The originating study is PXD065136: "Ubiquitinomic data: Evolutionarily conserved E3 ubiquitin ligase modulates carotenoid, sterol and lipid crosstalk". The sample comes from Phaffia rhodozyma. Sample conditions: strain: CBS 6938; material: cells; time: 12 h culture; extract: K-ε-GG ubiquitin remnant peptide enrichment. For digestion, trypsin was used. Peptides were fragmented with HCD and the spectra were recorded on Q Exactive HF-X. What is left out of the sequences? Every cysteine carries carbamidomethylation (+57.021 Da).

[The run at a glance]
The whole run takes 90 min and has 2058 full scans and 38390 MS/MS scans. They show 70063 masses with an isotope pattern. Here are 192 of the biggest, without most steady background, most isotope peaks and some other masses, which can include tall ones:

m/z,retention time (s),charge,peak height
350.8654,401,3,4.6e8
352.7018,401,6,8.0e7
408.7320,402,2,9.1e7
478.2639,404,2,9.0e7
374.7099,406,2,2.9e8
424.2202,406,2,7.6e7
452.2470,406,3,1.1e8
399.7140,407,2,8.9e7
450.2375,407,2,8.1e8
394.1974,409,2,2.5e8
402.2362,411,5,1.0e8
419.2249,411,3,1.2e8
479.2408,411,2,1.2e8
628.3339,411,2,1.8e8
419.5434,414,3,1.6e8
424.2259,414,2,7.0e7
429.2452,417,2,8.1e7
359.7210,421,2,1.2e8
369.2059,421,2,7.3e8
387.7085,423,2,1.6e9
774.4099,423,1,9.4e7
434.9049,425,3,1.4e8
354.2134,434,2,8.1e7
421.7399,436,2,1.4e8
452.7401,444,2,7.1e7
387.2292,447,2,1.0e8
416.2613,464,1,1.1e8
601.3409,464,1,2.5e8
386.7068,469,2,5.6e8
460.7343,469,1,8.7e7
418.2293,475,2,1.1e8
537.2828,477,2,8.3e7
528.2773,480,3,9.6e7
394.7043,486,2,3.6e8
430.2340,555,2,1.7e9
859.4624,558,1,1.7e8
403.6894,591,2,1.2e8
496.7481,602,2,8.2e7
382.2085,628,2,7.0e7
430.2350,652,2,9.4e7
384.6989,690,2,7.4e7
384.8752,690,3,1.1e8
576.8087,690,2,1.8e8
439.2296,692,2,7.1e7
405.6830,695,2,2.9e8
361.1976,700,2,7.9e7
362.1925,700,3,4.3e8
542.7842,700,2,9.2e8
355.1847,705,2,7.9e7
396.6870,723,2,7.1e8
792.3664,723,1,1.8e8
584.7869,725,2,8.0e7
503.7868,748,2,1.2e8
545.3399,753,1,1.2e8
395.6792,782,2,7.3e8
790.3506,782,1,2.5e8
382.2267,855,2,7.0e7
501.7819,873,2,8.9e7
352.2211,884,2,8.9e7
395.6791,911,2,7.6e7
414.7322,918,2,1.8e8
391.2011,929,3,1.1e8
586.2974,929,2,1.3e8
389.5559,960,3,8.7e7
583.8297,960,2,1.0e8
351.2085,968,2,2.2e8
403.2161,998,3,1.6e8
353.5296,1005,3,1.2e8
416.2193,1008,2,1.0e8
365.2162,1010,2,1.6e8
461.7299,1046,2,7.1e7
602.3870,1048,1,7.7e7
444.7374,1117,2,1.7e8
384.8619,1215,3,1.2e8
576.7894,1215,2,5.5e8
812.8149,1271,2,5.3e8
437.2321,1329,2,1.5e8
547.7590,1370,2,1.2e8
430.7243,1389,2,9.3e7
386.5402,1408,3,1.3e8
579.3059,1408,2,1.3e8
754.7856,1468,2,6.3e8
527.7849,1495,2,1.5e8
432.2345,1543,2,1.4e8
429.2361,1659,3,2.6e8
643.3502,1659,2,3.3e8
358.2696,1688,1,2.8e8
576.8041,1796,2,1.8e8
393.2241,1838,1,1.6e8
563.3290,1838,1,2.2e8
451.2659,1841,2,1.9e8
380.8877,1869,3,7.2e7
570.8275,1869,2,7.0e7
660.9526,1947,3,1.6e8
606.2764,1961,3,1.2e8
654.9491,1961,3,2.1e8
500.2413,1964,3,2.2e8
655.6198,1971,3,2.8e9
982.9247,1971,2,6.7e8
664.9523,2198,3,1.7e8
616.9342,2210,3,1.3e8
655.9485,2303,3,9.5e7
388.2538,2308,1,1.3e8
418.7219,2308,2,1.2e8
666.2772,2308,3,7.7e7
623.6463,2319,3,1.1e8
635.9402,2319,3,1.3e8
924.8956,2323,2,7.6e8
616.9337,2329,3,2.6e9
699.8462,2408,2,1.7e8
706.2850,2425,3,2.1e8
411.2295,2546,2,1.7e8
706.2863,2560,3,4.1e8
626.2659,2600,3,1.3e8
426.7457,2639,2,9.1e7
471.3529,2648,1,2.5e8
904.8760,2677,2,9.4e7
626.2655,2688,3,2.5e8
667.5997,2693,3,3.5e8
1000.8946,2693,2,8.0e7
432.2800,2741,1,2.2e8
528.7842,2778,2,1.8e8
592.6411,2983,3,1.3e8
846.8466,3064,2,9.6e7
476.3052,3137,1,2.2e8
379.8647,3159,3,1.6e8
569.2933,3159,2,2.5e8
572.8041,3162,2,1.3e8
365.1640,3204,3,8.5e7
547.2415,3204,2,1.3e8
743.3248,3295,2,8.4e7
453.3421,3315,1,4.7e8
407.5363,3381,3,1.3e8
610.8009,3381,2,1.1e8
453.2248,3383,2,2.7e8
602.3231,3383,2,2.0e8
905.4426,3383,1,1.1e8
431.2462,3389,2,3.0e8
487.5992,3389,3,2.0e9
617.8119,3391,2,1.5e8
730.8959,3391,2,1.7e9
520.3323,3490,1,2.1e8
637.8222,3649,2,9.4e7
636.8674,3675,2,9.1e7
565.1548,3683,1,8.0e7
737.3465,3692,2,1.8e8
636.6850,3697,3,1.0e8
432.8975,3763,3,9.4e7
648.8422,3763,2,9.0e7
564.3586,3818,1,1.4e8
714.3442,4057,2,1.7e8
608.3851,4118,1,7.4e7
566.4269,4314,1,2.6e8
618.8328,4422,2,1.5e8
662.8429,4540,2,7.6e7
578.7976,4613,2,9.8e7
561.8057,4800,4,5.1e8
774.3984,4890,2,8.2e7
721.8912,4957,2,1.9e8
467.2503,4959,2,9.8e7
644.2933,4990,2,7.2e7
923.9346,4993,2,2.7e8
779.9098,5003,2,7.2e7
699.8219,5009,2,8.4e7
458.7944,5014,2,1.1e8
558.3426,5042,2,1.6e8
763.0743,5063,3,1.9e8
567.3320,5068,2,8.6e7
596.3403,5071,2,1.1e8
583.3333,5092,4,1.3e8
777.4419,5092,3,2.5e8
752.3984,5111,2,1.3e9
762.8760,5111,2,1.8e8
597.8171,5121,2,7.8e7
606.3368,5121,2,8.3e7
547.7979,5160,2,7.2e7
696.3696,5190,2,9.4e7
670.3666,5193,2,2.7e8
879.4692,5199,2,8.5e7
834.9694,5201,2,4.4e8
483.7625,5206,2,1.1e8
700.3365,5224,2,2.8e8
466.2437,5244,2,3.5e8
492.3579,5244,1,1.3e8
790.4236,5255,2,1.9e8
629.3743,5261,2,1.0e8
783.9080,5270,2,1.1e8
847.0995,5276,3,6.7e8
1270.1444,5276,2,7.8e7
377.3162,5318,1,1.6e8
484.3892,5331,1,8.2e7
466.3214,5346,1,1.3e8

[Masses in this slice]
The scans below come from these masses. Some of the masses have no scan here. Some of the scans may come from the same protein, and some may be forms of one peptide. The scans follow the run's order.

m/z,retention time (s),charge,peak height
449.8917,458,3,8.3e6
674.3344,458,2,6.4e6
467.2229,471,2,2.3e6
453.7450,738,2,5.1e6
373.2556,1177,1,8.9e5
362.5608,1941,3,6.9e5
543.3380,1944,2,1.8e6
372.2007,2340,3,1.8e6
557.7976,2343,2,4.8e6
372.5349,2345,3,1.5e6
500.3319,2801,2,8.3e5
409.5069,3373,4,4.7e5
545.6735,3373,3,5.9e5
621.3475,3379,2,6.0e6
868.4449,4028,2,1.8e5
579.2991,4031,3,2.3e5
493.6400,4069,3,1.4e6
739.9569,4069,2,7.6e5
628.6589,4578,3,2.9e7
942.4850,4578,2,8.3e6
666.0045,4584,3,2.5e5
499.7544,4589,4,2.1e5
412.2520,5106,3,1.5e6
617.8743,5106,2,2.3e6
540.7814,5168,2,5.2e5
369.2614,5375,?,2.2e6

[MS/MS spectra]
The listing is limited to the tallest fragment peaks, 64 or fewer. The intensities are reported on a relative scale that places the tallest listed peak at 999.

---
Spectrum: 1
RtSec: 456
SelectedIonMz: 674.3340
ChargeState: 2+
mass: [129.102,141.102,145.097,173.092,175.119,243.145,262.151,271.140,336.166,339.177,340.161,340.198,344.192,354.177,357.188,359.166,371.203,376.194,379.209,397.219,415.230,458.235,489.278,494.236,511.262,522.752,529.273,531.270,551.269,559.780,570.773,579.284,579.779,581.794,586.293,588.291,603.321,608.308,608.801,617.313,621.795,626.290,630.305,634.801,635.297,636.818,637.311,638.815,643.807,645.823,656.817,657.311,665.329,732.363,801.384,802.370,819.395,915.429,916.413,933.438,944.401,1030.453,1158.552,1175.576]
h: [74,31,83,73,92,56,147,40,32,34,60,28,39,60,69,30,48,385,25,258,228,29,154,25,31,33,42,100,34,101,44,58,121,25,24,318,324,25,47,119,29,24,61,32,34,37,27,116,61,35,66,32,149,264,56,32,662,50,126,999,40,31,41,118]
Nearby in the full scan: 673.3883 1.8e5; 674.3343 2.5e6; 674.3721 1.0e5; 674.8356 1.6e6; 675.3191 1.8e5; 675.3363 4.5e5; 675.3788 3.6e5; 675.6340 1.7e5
Interpreted peaks: y_8 933.438 | y_7 819.395 | y_3 376.194 | y_5 603.321 | y_9 2+ 588.291 | y_6 732.363 | b_3-H2O 397.219 | b_3 415.230 | y_4 489.278 | parent-H2O 2+ 665.329 | y_2 262.151 | y_8-NH3 916.413 | y_9-NH3 2+ 579.779 | y_9 1175.576 | y_10 2+ 638.815 | y_1 175.119 | a_2 145.097 | b_2 173.092 | internal K[GG]N 357.188 | y_10-NH3 2+ 630.305 | y_9-H2O 2+ 579.284 | y_7-H2O 801.384 | y_8-H2O 915.429 | b_4 529.273 | y_9-NH3 1158.552 | internal TK[GG] 344.192 | y_7-NH3 802.370 | b_4-H2O 511.262 | y_3-NH3 359.166 | internal TK[GG]N 458.235 | y_5-NH3 586.293
Potential peptides: {"ATK[GG]NSENINSR": "99%"}
From: 60s ribosomal protein l30 (A0A0F7SJ26, Phaffia rhodozyma)

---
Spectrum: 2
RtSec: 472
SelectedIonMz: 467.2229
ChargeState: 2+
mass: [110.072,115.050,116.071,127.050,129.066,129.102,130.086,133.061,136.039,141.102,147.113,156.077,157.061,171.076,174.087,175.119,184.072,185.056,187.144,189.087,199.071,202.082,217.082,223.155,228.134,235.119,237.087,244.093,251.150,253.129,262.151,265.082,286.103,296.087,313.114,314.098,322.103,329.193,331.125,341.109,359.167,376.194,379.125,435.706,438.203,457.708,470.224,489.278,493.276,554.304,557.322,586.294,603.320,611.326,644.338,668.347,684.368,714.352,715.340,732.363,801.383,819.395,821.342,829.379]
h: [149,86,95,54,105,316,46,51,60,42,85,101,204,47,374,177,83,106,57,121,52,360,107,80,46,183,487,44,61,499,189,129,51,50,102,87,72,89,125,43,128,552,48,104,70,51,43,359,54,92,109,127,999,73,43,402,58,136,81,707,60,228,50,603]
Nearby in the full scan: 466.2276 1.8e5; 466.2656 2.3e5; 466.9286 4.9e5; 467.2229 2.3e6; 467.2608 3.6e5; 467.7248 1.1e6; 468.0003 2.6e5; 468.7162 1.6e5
Against scan 1, the neutral mass is about 414.22 Da lighter. Shared peaks include that scan's y_1, y_2, y_3, y_4, y_5, y_6 and y_7.
Interpreted peaks: y_5 603.320 | y_6 732.363 | y_3 376.194 | a_2 174.087 | b_2 202.082 | y_4 489.278 | y_7 819.395 | y_2 262.151 | y_1 175.119 | y_6-H2O 714.352 | y_3-NH3 359.167 | y_5-NH3 586.294 | b_3 331.125 | internal SE-CO 189.087 | internal SE 217.082 | b_2-NH3 185.056 | b_3-H2O 313.114 | b_3-NH3 314.098 | b_2-H2O 184.072 | y_6-NH3 715.340 | y_7-H2O 801.383 | internal SE-H2O 199.071 | internal NI 228.134 | internal EN 244.093
Potential peptides: {"NSENINSR": "99%"}
From: 60s ribosomal protein l30 (A0A0F7SJ26, Phaffia rhodozyma)

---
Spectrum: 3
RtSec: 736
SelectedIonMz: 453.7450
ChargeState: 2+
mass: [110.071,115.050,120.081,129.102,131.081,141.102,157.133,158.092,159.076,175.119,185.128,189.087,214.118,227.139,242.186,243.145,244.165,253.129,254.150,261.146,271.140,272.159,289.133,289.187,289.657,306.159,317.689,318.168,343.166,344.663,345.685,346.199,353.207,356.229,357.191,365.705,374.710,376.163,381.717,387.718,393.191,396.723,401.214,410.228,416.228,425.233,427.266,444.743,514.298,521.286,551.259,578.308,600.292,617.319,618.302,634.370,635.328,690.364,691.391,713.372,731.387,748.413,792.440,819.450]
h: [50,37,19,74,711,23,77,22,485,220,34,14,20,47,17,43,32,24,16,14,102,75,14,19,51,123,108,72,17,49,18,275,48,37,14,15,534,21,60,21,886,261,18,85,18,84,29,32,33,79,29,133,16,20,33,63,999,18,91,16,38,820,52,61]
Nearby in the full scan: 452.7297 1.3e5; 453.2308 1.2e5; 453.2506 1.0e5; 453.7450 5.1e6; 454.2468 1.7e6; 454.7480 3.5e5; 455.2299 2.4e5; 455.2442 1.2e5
Interpreted peaks: y_4 635.328 | y_3 393.191 | y_5 748.413 | a_2 131.081 | y_5 2+ 374.710 | b_2 159.076 | y_1 175.119 | y_2 306.159 | y_6 2+ 410.228 | internal AL-CO 157.133 | b_3 272.159 | y_4 2+ 318.168 | y_6 819.450 | y_5-NH3 731.387 | internal LK[GG] 356.229 | internal AL 185.128 | y_4-NH3 618.302 | b_4 514.298 | parent-H2O 2+ 444.743 | a_3 244.165 | internal ALK[GG] 427.266 | y_1-NH3 158.092 | y_3-NH3 376.163 | y_4-H2O 617.319 | b_3-H2O 254.150 | y_5-H2O 2+ 365.705 | y_2-NH3 289.133
Potential peptides: {"SALK[GG]SMR": "99%"}
From: 60s ribosomal protein l30 (A0A0F7SJ26, Phaffia rhodozyma)

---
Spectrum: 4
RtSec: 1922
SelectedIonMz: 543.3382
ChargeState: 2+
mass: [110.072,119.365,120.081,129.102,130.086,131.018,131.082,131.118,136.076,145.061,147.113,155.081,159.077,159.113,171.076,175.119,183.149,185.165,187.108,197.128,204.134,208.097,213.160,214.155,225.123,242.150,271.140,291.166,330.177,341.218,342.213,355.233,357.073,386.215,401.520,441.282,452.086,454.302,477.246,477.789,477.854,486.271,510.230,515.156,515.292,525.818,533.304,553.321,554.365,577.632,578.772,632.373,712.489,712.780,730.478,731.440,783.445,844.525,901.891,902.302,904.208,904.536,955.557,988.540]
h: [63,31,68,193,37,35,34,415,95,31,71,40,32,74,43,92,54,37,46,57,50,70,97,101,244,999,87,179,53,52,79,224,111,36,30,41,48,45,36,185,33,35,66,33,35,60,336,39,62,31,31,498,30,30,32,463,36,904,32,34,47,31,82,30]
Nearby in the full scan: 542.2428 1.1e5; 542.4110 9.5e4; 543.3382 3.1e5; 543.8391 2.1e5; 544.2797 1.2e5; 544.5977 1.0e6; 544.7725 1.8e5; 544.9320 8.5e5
Interpreted peaks: b_2 242.150 | y_7 844.525 | y_5 632.373 | y_6 731.440 | y_4 533.304 | b_2-NH3 225.123 | b_3 355.233 | y_1-H2O 129.102 | y_8-H2O 2+ 477.789 | y_3 291.166 | a_2 214.155 | internal LV 213.160 | y_8-NH3 955.557 | internal VK[GG] 342.213 | y_1 147.113 | internal LVVK[GG] 554.365 | internal K[GG]S 330.177 | internal QLV 341.218 | y_2 204.134 | y_2-NH3 187.108 | b_4 454.302 | internal VVK[GG] 441.282 | y_1-NH3 130.086 | internal LV-CO 185.165 | y_4-H2O 515.292 | internal SG 145.061
Potential peptides: {"LQLVVK[GG]SGK": "99%"}
From: 60s ribosomal protein l30 (A0A0F7SJ26, Phaffia rhodozyma)

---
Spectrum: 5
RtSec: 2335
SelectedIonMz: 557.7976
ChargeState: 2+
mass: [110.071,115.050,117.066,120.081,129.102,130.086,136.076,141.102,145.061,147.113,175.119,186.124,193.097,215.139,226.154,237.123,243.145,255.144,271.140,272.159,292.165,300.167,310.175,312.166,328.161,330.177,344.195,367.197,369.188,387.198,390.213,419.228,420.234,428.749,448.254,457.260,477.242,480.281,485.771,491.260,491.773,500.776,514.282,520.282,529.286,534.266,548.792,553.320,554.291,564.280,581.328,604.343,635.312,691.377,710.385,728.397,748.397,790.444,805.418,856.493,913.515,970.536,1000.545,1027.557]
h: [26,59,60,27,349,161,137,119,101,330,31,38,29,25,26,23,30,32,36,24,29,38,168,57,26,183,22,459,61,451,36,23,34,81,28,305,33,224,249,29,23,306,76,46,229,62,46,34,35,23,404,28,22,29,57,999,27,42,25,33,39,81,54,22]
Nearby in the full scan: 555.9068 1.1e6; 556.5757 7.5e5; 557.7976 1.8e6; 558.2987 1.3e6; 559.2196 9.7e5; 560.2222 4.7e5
Interpreted peaks: y_6 728.397 | y_3 367.197 | b_3 387.198 | y_5 581.328 | y_1-H2O 129.102 | y_1 147.113 | y_7 2+ 485.771 | y_4 480.281 | y_2 310.175 | y_1-NH3 130.086 | imm. Y 136.076 | b_2 145.061 | y_7 970.536 | y_8 2+ 514.282 | b_4 534.266 | b_3-H2O 369.188 | a_2 117.066 | y_6-H2O 710.385 | parent-H2O 2+ 548.792 | internal GK[GG] 300.167 | internal K[GG]F 390.213 | y_2-H2O 292.165 | internal K[GG]FT 491.260 | internal K[GG]FTL 604.343 | b_6 748.397 | imm. F 120.081 | internal TL 215.139 | b_7 805.418 | internal TLG 272.159 | internal FTLG 419.228 | y_8 1027.557 | b_5 635.312
Potential peptides: {"SGK[GG]FTLGYK": "99%"}
From: 60s ribosomal protein l30 (A0A0F7SJ26, Phaffia rhodozyma)

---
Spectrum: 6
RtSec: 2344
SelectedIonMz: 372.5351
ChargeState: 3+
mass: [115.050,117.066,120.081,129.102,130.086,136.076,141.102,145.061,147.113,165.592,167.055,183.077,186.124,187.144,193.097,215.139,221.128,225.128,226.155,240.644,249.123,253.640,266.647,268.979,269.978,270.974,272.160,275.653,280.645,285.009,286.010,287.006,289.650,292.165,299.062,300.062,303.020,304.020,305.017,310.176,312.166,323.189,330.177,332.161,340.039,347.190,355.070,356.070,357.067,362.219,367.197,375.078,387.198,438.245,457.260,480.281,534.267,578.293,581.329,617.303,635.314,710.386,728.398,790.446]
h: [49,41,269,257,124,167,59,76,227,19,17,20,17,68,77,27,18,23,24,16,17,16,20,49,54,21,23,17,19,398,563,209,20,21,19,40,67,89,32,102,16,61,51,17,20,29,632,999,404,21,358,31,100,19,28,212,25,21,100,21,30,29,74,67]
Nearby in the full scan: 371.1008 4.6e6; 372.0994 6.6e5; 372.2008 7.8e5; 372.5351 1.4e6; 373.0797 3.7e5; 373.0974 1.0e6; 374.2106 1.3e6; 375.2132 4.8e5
Interpreted peaks: y_3 367.197 | imm. F 120.081 | y_1-H2O 129.102 | y_1 147.113 | y_4 480.281 | imm. Y 136.076 | y_1-NH3 130.086 | y_2 310.176 | y_5 581.329 | b_3 387.198 | b_2 145.061 | y_6 728.398 | a_2 117.066 | b_5 635.314 | y_6-H2O 710.386 | b_4 534.267 | internal TLG 272.160 | b_5-H2O 617.303 | y_2-H2O 292.165 | y_4 2+ 240.644
Potential peptides: {"SGK[GG]FTLGYK picked at isotope +1": "99%"}
From: 60s ribosomal protein l30 (A0A0F7SJ26, Phaffia rhodozyma)

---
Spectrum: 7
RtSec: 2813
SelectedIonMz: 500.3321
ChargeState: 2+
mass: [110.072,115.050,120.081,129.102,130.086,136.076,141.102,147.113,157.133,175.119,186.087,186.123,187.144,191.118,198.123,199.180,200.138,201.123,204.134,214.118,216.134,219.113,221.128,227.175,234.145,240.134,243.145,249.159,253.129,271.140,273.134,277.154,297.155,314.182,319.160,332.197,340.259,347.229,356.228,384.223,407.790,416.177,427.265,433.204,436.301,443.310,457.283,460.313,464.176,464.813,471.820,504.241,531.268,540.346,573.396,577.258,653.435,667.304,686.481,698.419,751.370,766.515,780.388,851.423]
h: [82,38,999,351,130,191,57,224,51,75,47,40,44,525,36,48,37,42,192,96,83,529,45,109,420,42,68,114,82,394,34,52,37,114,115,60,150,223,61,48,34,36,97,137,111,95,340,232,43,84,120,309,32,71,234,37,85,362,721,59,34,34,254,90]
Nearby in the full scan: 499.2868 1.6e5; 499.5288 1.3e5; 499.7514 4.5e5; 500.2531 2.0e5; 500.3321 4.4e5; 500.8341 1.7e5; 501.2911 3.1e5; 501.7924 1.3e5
Interpreted peaks: y_6 686.481 | y_2 234.145 | y_1-H2O 129.102 | y_5 573.396 | y_4 460.313 | y_1 147.113 | y_3 347.229 | internal LIL 340.259 | y_1-NH3 130.086 | b_2 314.182 | b_3 427.265 | b_5 653.435 | y_7 2+ 464.813 | y_2-H2O 216.134 | b_4 540.346 | b_2-NH3 297.155 | b_6 766.515
Potential peptides: {"AK[GG]LILLSK": "99%"}
From: 60s ribosomal protein l30 (A0A0F7SJ26, Phaffia rhodozyma)
Probably mixed in: FALYANDGK [z=2] - y_2 204.134 | b_2 219.113 | y_3 319.160 | b_3 332.197 | y_4 433.204 | y_5 504.241 | y_6 667.304 | y_7 780.388 | y_8 851.423

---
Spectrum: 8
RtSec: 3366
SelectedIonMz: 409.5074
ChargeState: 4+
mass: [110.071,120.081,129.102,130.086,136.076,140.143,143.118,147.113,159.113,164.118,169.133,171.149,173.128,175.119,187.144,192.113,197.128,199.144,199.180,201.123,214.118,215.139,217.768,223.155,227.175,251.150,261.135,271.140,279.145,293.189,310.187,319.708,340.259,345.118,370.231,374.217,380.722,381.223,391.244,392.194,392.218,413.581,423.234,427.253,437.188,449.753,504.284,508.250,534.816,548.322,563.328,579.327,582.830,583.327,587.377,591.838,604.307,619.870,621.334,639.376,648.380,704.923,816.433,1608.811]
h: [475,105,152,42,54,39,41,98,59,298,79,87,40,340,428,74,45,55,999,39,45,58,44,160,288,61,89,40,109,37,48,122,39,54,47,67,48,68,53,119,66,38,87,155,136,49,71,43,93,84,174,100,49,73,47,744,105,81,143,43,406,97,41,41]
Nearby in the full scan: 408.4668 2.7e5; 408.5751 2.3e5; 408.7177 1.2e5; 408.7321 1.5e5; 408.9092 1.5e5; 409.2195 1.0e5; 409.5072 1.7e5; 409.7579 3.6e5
Interpreted peaks: a_2 199.180 | y_9 2+ 591.838 | y_10 2+ 648.380 | y_1 175.119 | b_2 227.175 | y_7 2+ 427.253 | y_5 2+ 319.708 | y_11 2+ 704.923 | y_8 2+ 548.322 | y_9-NH3 2+ 583.327 | y_9-H2O 2+ 582.830 | y_6 2+ 370.231 | y_10-H2O 2+ 639.376 | internal LS-CO 173.128 | b_3 340.259 | internal LS 201.123
Potential peptides: {"LILLSK[GG]NTPPLRR": "99%"}
From: 60s ribosomal protein l30 (A0A0F7SJ26, Phaffia rhodozyma)

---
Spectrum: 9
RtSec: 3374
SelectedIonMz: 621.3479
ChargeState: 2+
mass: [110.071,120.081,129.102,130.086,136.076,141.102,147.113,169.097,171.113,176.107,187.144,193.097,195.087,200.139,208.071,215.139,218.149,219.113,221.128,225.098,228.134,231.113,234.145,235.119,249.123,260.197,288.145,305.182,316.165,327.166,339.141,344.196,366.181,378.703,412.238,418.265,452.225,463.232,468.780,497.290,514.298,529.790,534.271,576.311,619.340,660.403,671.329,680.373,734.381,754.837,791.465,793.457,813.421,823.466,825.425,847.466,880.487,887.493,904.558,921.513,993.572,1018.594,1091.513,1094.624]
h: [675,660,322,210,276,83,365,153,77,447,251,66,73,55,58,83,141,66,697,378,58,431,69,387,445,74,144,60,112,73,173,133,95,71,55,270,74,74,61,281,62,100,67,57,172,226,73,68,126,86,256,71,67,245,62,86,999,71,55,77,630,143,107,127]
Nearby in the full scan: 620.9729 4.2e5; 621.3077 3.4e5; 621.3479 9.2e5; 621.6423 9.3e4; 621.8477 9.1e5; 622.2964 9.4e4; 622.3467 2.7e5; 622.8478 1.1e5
Interpreted peaks: y_7 880.487 | a_2 221.128 | imm. F 120.081 | y_8 993.572 | b_2 249.123 | b_2-H2O 231.113 | y_1 147.113 | y_1-H2O 129.102 | y_8 2+ 497.290 | imm. Y 136.076 | y_4 418.265 | internal TL-CO 187.144 | y_6 823.466 | y_5 660.403 | y_1-NH3 130.086 | b_3-H2O 344.196 | y_9 1094.624 | internal TL 215.139 | internal LG 171.113 | y_2 260.197 | internal GYK[GG] 463.232 | internal K[GG]SAL 514.298 | internal LGYK[GG] 576.311 | y_6 2+ 412.238
Potential peptides: {"FTLGYK[GG]SALK": "99%"}
From: 60s ribosomal protein l30 (A0A0F7SJ26, Phaffia rhodozyma)
Probably mixed in: HPAFFAVYDGHGGSTVAK [z=3] - y_2 218.149 | b_2 235.119 | y_7 619.340 | b_6 671.329 | y_9 813.421 | y_11 1091.513

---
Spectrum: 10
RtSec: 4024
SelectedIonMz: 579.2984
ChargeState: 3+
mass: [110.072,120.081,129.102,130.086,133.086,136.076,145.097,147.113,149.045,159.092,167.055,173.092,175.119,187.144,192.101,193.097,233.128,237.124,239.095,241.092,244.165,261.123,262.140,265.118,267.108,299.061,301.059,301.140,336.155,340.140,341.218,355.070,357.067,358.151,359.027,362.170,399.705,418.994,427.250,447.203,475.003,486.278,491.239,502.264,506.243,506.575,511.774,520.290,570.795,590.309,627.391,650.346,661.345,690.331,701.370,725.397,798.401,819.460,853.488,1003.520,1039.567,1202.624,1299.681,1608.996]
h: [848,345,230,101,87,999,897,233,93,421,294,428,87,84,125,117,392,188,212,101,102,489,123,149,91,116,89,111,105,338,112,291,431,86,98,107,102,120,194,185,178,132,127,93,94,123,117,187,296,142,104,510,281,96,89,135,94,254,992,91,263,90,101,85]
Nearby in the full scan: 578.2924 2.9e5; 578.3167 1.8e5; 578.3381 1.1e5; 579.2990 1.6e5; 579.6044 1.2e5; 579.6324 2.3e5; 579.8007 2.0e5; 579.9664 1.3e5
Interpreted peaks: imm. Y 136.076 | y_7 853.488 | a_2 145.097 | y_10 2+ 650.346 | internal PY 261.123 | b_2 173.092 | imm. W 159.092 | internal PY-CO 233.128 | y_8 1039.567 | y_1 147.113 | y_1-H2O 129.102 | y_7 2+ 427.250 | internal YT-CO 237.124 | y_8 2+ 520.290 | internal PYW 447.203 | internal YT 265.118 | y_8-NH3 2+ 511.774 | internal YTP 362.170 | b_3 336.155 | y_5 627.391 | y_10 1299.681 | y_1-NH3 130.086 | y_9 1202.624
Potential peptides: {"TAYTPYWPENRPLK": "99%"}
From: Molecular chaperone (DnaJ superfamily) (A0A0F7SMA8, Phaffia rhodozyma)

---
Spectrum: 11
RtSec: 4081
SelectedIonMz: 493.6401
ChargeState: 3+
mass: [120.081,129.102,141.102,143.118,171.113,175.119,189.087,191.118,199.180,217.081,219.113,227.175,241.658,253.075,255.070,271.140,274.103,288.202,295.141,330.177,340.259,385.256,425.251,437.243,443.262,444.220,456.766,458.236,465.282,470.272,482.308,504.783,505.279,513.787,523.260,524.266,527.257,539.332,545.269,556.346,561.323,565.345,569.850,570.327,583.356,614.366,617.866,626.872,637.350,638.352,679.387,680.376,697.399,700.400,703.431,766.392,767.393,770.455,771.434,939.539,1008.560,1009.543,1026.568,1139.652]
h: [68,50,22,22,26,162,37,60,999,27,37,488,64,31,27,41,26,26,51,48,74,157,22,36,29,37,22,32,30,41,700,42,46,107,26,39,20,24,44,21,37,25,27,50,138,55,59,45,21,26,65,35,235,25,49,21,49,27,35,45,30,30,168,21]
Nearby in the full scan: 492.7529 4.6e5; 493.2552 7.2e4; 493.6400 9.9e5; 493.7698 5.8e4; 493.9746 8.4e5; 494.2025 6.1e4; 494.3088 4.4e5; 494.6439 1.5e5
Compared with scan 8, the neutral mass is about 156.10 Da lighter. Recurring here: that scan's b_2, b_3 and y_1. Moved by the same mass, divided by the ion's charge: that scan's y_5 2+ to 241.658 (y_4 2+ here), y_8 2+ to 470.272 (y_7 2+ here), y_9 2+ to 513.787 (y_8 2+ here), y_10 2+ to 570.327 (y_9 2+ here), y_11 2+ to 626.872 (y_10 2+ here).
Interpreted peaks: a_2 199.180 | y_4 482.308 | b_2 227.175 | y_6 697.399 | y_8 1026.568 | y_1 175.119 | y_3 385.256 | y_5 583.356 | y_8 2+ 513.787 | b_3 340.259 | y_6-H2O 679.387 | y_4 2+ 241.658 | y_10-H2O 2+ 617.866 | y_9 2+ 570.327 | internal SK[GG] 330.177 | y_8-NH3 2+ 505.279 | y_10 2+ 626.872 | y_7 939.539 | internal SK[GG]NT 545.269 | y_8-H2O 2+ 504.783 | y_7 2+ 470.272 | internal SK[GG]N 444.220 | y_9-H2O 2+ 561.323 | y_6-NH3 680.376 | internal K[GG]NT 458.236 | y_8-NH3 1009.543 | y_8-H2O 1008.560 | y_4-NH3 465.282 | internal LSK[GG] 443.262 | y_2 288.202 | y_5-H2O 565.345 | internal LSK[GG]-H2O 425.251 | y_9 1139.652 | internal LLSK[GG] 556.346
Potential peptides: {"LILLSK[GG]NTPPLR": "99%"}
From: 60s ribosomal protein l30 (A0A0F7SJ26, Phaffia rhodozyma)

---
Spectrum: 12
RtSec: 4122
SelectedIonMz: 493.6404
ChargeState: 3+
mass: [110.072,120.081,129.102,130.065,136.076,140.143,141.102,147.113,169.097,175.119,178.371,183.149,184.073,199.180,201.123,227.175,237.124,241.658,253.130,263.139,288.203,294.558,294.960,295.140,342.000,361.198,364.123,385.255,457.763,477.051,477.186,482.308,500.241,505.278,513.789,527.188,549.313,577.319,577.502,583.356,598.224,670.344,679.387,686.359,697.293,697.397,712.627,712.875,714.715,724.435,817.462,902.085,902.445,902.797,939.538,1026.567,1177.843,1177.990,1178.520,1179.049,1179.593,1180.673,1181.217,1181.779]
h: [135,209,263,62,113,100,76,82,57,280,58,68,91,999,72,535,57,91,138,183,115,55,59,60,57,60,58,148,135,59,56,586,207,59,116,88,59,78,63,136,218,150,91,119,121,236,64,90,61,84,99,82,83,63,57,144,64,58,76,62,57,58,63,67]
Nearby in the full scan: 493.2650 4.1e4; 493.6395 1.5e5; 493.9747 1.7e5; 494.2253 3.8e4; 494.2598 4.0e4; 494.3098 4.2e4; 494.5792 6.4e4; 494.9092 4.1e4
The same precursor as scan 11. Shared peaks include scan 11's y_3, y_4, y_4 2+, y_5, y_6, y_7, y_8 and y_8 2+.
Interpreted peaks: a_2 199.180 | y_4 482.308 | b_2 227.175 | y_1 175.119 | y_6 697.397 | y_3 385.255 | y_8 1026.567 | y_5 583.356 | y_8 2+ 513.789 | y_2 288.203 | y_6-H2O 679.387 | y_4 2+ 241.658 | internal LS 201.123 | y_8-NH3 2+ 505.278 | y_7 939.538
Potential peptides: {"LILLSK[GG]NTPPLR": "99%"}
From: 60s ribosomal protein l30 (A0A0F7SJ26, Phaffia rhodozyma)

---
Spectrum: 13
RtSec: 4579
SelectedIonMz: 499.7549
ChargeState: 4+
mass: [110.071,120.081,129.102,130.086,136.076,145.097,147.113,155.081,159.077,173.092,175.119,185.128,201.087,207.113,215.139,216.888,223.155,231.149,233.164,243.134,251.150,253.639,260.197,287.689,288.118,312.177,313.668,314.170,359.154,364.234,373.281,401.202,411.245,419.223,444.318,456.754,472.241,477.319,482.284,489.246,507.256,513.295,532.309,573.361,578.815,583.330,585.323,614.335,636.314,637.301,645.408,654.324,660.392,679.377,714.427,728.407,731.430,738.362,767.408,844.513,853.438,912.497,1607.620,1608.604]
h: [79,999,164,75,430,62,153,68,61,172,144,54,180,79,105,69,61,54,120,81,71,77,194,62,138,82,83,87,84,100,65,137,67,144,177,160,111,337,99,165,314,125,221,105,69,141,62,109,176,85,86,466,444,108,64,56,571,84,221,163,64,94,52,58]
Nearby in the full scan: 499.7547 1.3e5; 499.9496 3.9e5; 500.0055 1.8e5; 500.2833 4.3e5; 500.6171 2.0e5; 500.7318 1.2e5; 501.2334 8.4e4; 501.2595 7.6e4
Interpreted peaks: imm. Y 136.076 | b_2 201.087 | a_2 173.092 | y_7 2+ 456.754 | y_1 175.119 | y_5 583.330 | y_8 2+ 513.295 | y_10 2+ 614.335 | y_4 482.284 | y_7 912.497 | b_3 314.170 | y_2 312.177 | imm. H 110.071 | y_9 2+ 578.815 | y_3 411.245
Potential peptides: {"AEIEYYAMLSK[GG]TAVHR": "99%"}
From: 60s ribosomal protein l30 (A0A0F7SJ26, Phaffia rhodozyma)
Probably mixed in: KYNTFLASEALIK [z=3] - y_1 147.113 | y_2 260.197 | y_3 373.281 | y_4 444.318 | b_4 507.256 | y_5 573.361 | b_5 654.324 | y_6 660.392 | y_7 731.430 | b_6 767.408 | y_8 844.513

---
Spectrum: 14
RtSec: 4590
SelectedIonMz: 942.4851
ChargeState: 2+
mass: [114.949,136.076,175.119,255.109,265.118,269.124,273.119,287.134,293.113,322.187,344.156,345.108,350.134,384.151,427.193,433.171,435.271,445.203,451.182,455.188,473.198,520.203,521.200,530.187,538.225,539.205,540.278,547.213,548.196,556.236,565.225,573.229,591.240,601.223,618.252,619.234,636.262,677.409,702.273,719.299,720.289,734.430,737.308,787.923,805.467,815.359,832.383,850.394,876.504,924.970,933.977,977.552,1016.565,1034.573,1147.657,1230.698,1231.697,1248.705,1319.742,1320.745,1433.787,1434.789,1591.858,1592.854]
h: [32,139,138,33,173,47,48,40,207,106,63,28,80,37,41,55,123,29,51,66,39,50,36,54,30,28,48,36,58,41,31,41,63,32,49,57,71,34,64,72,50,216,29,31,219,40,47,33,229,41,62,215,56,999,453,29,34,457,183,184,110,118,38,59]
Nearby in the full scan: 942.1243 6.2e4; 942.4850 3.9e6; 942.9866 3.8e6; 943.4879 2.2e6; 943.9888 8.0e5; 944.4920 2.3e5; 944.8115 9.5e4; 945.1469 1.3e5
Interpreted peaks: y_9 1034.573 | y_11 1248.705 | y_10 1147.657 | y_7 876.504 | y_6 805.467 | y_5 734.430 | y_8 977.552 | b_2 293.113 | y_12 isotope 1320.745 | y_12 1319.742 | a_2 265.118 | imm. Y 136.076 | y_1 175.119 | y_3 435.271 | y_13 isotope 1434.789 | y_13 1433.787 | y_2 322.187 | b_3 350.134 | b_7-H2O 719.299 | b_6 636.262 | internal GTNA 344.156 | parent-NH3 2+ 933.977 | y_15 isotope 1592.854 | b_5-NH3 548.196 | b_6-NH3 619.234 | y_9-H2O 1016.565 | b_4-H2O 433.171 | b_4 451.182 | b_7-NH3 720.289 | b_6-H2O 618.252 | internal GTN 273.119 | b_8-H2O 832.383 | internal TNA-H2O 269.124 | internal TNA 287.134 | y_15 1591.858 | b_5-H2O 547.213 | y_4 677.409 | y_11-H2O isotope 1231.697 | b_8 850.394 | internal GTN-H2O 255.109 | y_15-NH3 2+ 787.923 | b_5 565.225 | y_11-H2O 1230.698 | b_7 737.308
Potential peptides: {"YEGTNATLGTAAGK[GG]LFR": "99%"}
From: 60s ribosomal protein l30 (A0A0F7SJ26, Phaffia rhodozyma)

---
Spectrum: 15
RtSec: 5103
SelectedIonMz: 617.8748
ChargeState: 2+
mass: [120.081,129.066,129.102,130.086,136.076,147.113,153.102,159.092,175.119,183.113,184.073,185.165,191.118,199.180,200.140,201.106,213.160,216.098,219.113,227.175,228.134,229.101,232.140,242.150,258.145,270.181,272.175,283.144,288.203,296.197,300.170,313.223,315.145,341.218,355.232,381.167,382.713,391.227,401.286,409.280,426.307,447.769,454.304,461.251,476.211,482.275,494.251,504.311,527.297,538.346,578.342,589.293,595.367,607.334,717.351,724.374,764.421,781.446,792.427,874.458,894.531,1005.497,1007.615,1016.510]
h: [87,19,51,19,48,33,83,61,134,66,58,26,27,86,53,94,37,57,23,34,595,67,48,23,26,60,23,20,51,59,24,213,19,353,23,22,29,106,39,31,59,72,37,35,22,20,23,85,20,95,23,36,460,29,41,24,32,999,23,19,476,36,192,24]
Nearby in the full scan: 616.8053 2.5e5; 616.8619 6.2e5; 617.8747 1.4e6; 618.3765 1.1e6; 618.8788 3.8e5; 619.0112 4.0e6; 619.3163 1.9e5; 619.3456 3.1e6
Interpreted peaks: y_6 781.446 | b_3 228.134 | y_7 894.531 | y_5 595.367 | b_4 341.218 | a_4 313.223 | y_8 1007.615 | y_1 175.119 | y_6 2+ 391.227 | y_4 538.346 | internal LI-CO 199.180 | y_8 2+ 504.311 | y_7 2+ 447.769 | imm. W 159.092 | internal GVL 270.181 | a_5 426.307 | a_3 200.140 | y_2 288.203 | y_3 401.286 | b_5 454.304 | internal VL 213.160 | internal LI 227.175 | y_6-NH3 764.421 | y_6-NH3 2+ 382.713 | internal VL-CO 185.165 | internal IW 300.170 | internal IW-CO 272.175 | internal IWGH 494.251 | y_5-NH3 578.342 | internal WGH 381.167 | b_2 129.066
Potential peptides: {"AGVLIWGHLLR": "99%"}
From: Molecular chaperone (DnaJ superfamily) (A0A0F7SMA8, Phaffia rhodozyma)

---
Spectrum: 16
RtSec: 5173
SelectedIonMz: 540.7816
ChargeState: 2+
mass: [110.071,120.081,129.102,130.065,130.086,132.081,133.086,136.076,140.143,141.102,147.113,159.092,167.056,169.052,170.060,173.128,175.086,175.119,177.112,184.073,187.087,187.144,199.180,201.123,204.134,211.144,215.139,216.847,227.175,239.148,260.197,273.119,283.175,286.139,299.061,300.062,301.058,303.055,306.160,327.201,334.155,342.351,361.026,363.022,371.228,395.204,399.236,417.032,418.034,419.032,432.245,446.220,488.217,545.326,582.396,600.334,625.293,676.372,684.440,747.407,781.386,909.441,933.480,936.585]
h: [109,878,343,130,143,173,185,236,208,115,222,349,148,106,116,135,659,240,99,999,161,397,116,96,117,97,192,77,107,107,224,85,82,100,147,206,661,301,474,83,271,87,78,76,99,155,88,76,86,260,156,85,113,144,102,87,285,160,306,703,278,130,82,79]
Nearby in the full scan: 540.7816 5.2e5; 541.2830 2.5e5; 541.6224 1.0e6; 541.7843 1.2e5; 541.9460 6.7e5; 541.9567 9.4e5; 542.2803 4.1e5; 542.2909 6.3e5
Interpreted peaks: imm. F 120.081 | y_7 747.407 | a_2 306.160 | imm. W 159.092 | y_1-H2O 129.102 | b_2 334.155 | y_2 260.197 | y_1 147.113 | y_6 676.372 | y_4 432.245 | y_5 545.326 | y_1-NH3 130.086 | internal IGD 286.139 | y_8 933.480
Potential peptides: {"FWAMIGDIK": "99%"}
From: Molecular chaperone (DnaJ superfamily) (A0A0F7SMA8, Phaffia rhodozyma)

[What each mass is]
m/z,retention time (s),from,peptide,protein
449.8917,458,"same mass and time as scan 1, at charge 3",ATK[GG]NSENINSR,60s ribosomal protein l30 (A0A0F7SJ26)
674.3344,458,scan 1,ATK[GG]NSENINSR,60s ribosomal protein l30 (A0A0F7SJ26)
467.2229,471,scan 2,NSENINSR,60s ribosomal protein l30 (A0A0F7SJ26)
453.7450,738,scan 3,SALK[GG]SMR,60s ribosomal protein l30 (A0A0F7SJ26)
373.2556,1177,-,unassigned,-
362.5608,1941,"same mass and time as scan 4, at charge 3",LQLVVK[GG]SGK,60s ribosomal protein l30 (A0A0F7SJ26)
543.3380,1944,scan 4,LQLVVK[GG]SGK,60s ribosomal protein l30 (A0A0F7SJ26)
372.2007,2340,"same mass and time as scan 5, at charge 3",SGK[GG]FTLGYK,60s ribosomal protein l30 (A0A0F7SJ26)
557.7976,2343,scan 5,SGK[GG]FTLGYK,60s ribosomal protein l30 (A0A0F7SJ26)
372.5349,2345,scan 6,SGK[GG]FTLGYK picked at isotope +1,60s ribosomal protein l30 (A0A0F7SJ26)
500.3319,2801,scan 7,AK[GG]LILLSK,60s ribosomal protein l30 (A0A0F7SJ26)
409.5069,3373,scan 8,LILLSK[GG]NTPPLRR,60s ribosomal protein l30 (A0A0F7SJ26)
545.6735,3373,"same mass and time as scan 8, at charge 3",LILLSK[GG]NTPPLRR,60s ribosomal protein l30 (A0A0F7SJ26)
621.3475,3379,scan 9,FTLGYK[GG]SALK,60s ribosomal protein l30 (A0A0F7SJ26)
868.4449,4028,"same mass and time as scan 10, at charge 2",TAYTPYWPENRPLK,Molecular chaperone (DnaJ superfamily) (A0A0F7SMA8)
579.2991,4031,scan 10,TAYTPYWPENRPLK,Molecular chaperone (DnaJ superfamily) (A0A0F7SMA8)
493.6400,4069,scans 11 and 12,LILLSK[GG]NTPPLR,60s ribosomal protein l30 (A0A0F7SJ26)
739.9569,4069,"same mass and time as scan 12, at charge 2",LILLSK[GG]NTPPLR,60s ribosomal protein l30 (A0A0F7SJ26)
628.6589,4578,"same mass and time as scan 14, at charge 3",YEGTNATLGTAAGK[GG]LFR,60s ribosomal protein l30 (A0A0F7SJ26)
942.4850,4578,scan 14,YEGTNATLGTAAGK[GG]LFR,60s ribosomal protein l30 (A0A0F7SJ26)
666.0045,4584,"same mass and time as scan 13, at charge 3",AEIEYYAMLSK[GG]TAVHR,60s ribosomal protein l30 (A0A0F7SJ26)
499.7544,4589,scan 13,AEIEYYAMLSK[GG]TAVHR,60s ribosomal protein l30 (A0A0F7SJ26)
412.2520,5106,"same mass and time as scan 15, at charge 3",AGVLIWGHLLR,Molecular chaperone (DnaJ superfamily) (A0A0F7SMA8)
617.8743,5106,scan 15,AGVLIWGHLLR,Molecular chaperone (DnaJ superfamily) (A0A0F7SMA8)
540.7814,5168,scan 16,FWAMIGDIK,Molecular chaperone (DnaJ superfamily) (A0A0F7SMA8)
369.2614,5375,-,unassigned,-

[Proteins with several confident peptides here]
- Scans 1, 2, 3, 4, 5, 6, 7, 8, 9, 11, 12, 13 and 14: 11 peptides of 60s ribosomal protein l30 (A0A0F7SJ26, Phaffia rhodozyma). These scans cover residues 15-47 and 51-98 of its 121 residues.
- Scans 10, 15 and 16: 3 peptides of Molecular chaperone (DnaJ superfamily) (A0A0F7SMA8, Phaffia rhodozyma). These scans cover residues 333-343 and 549-571 of its 704 residues.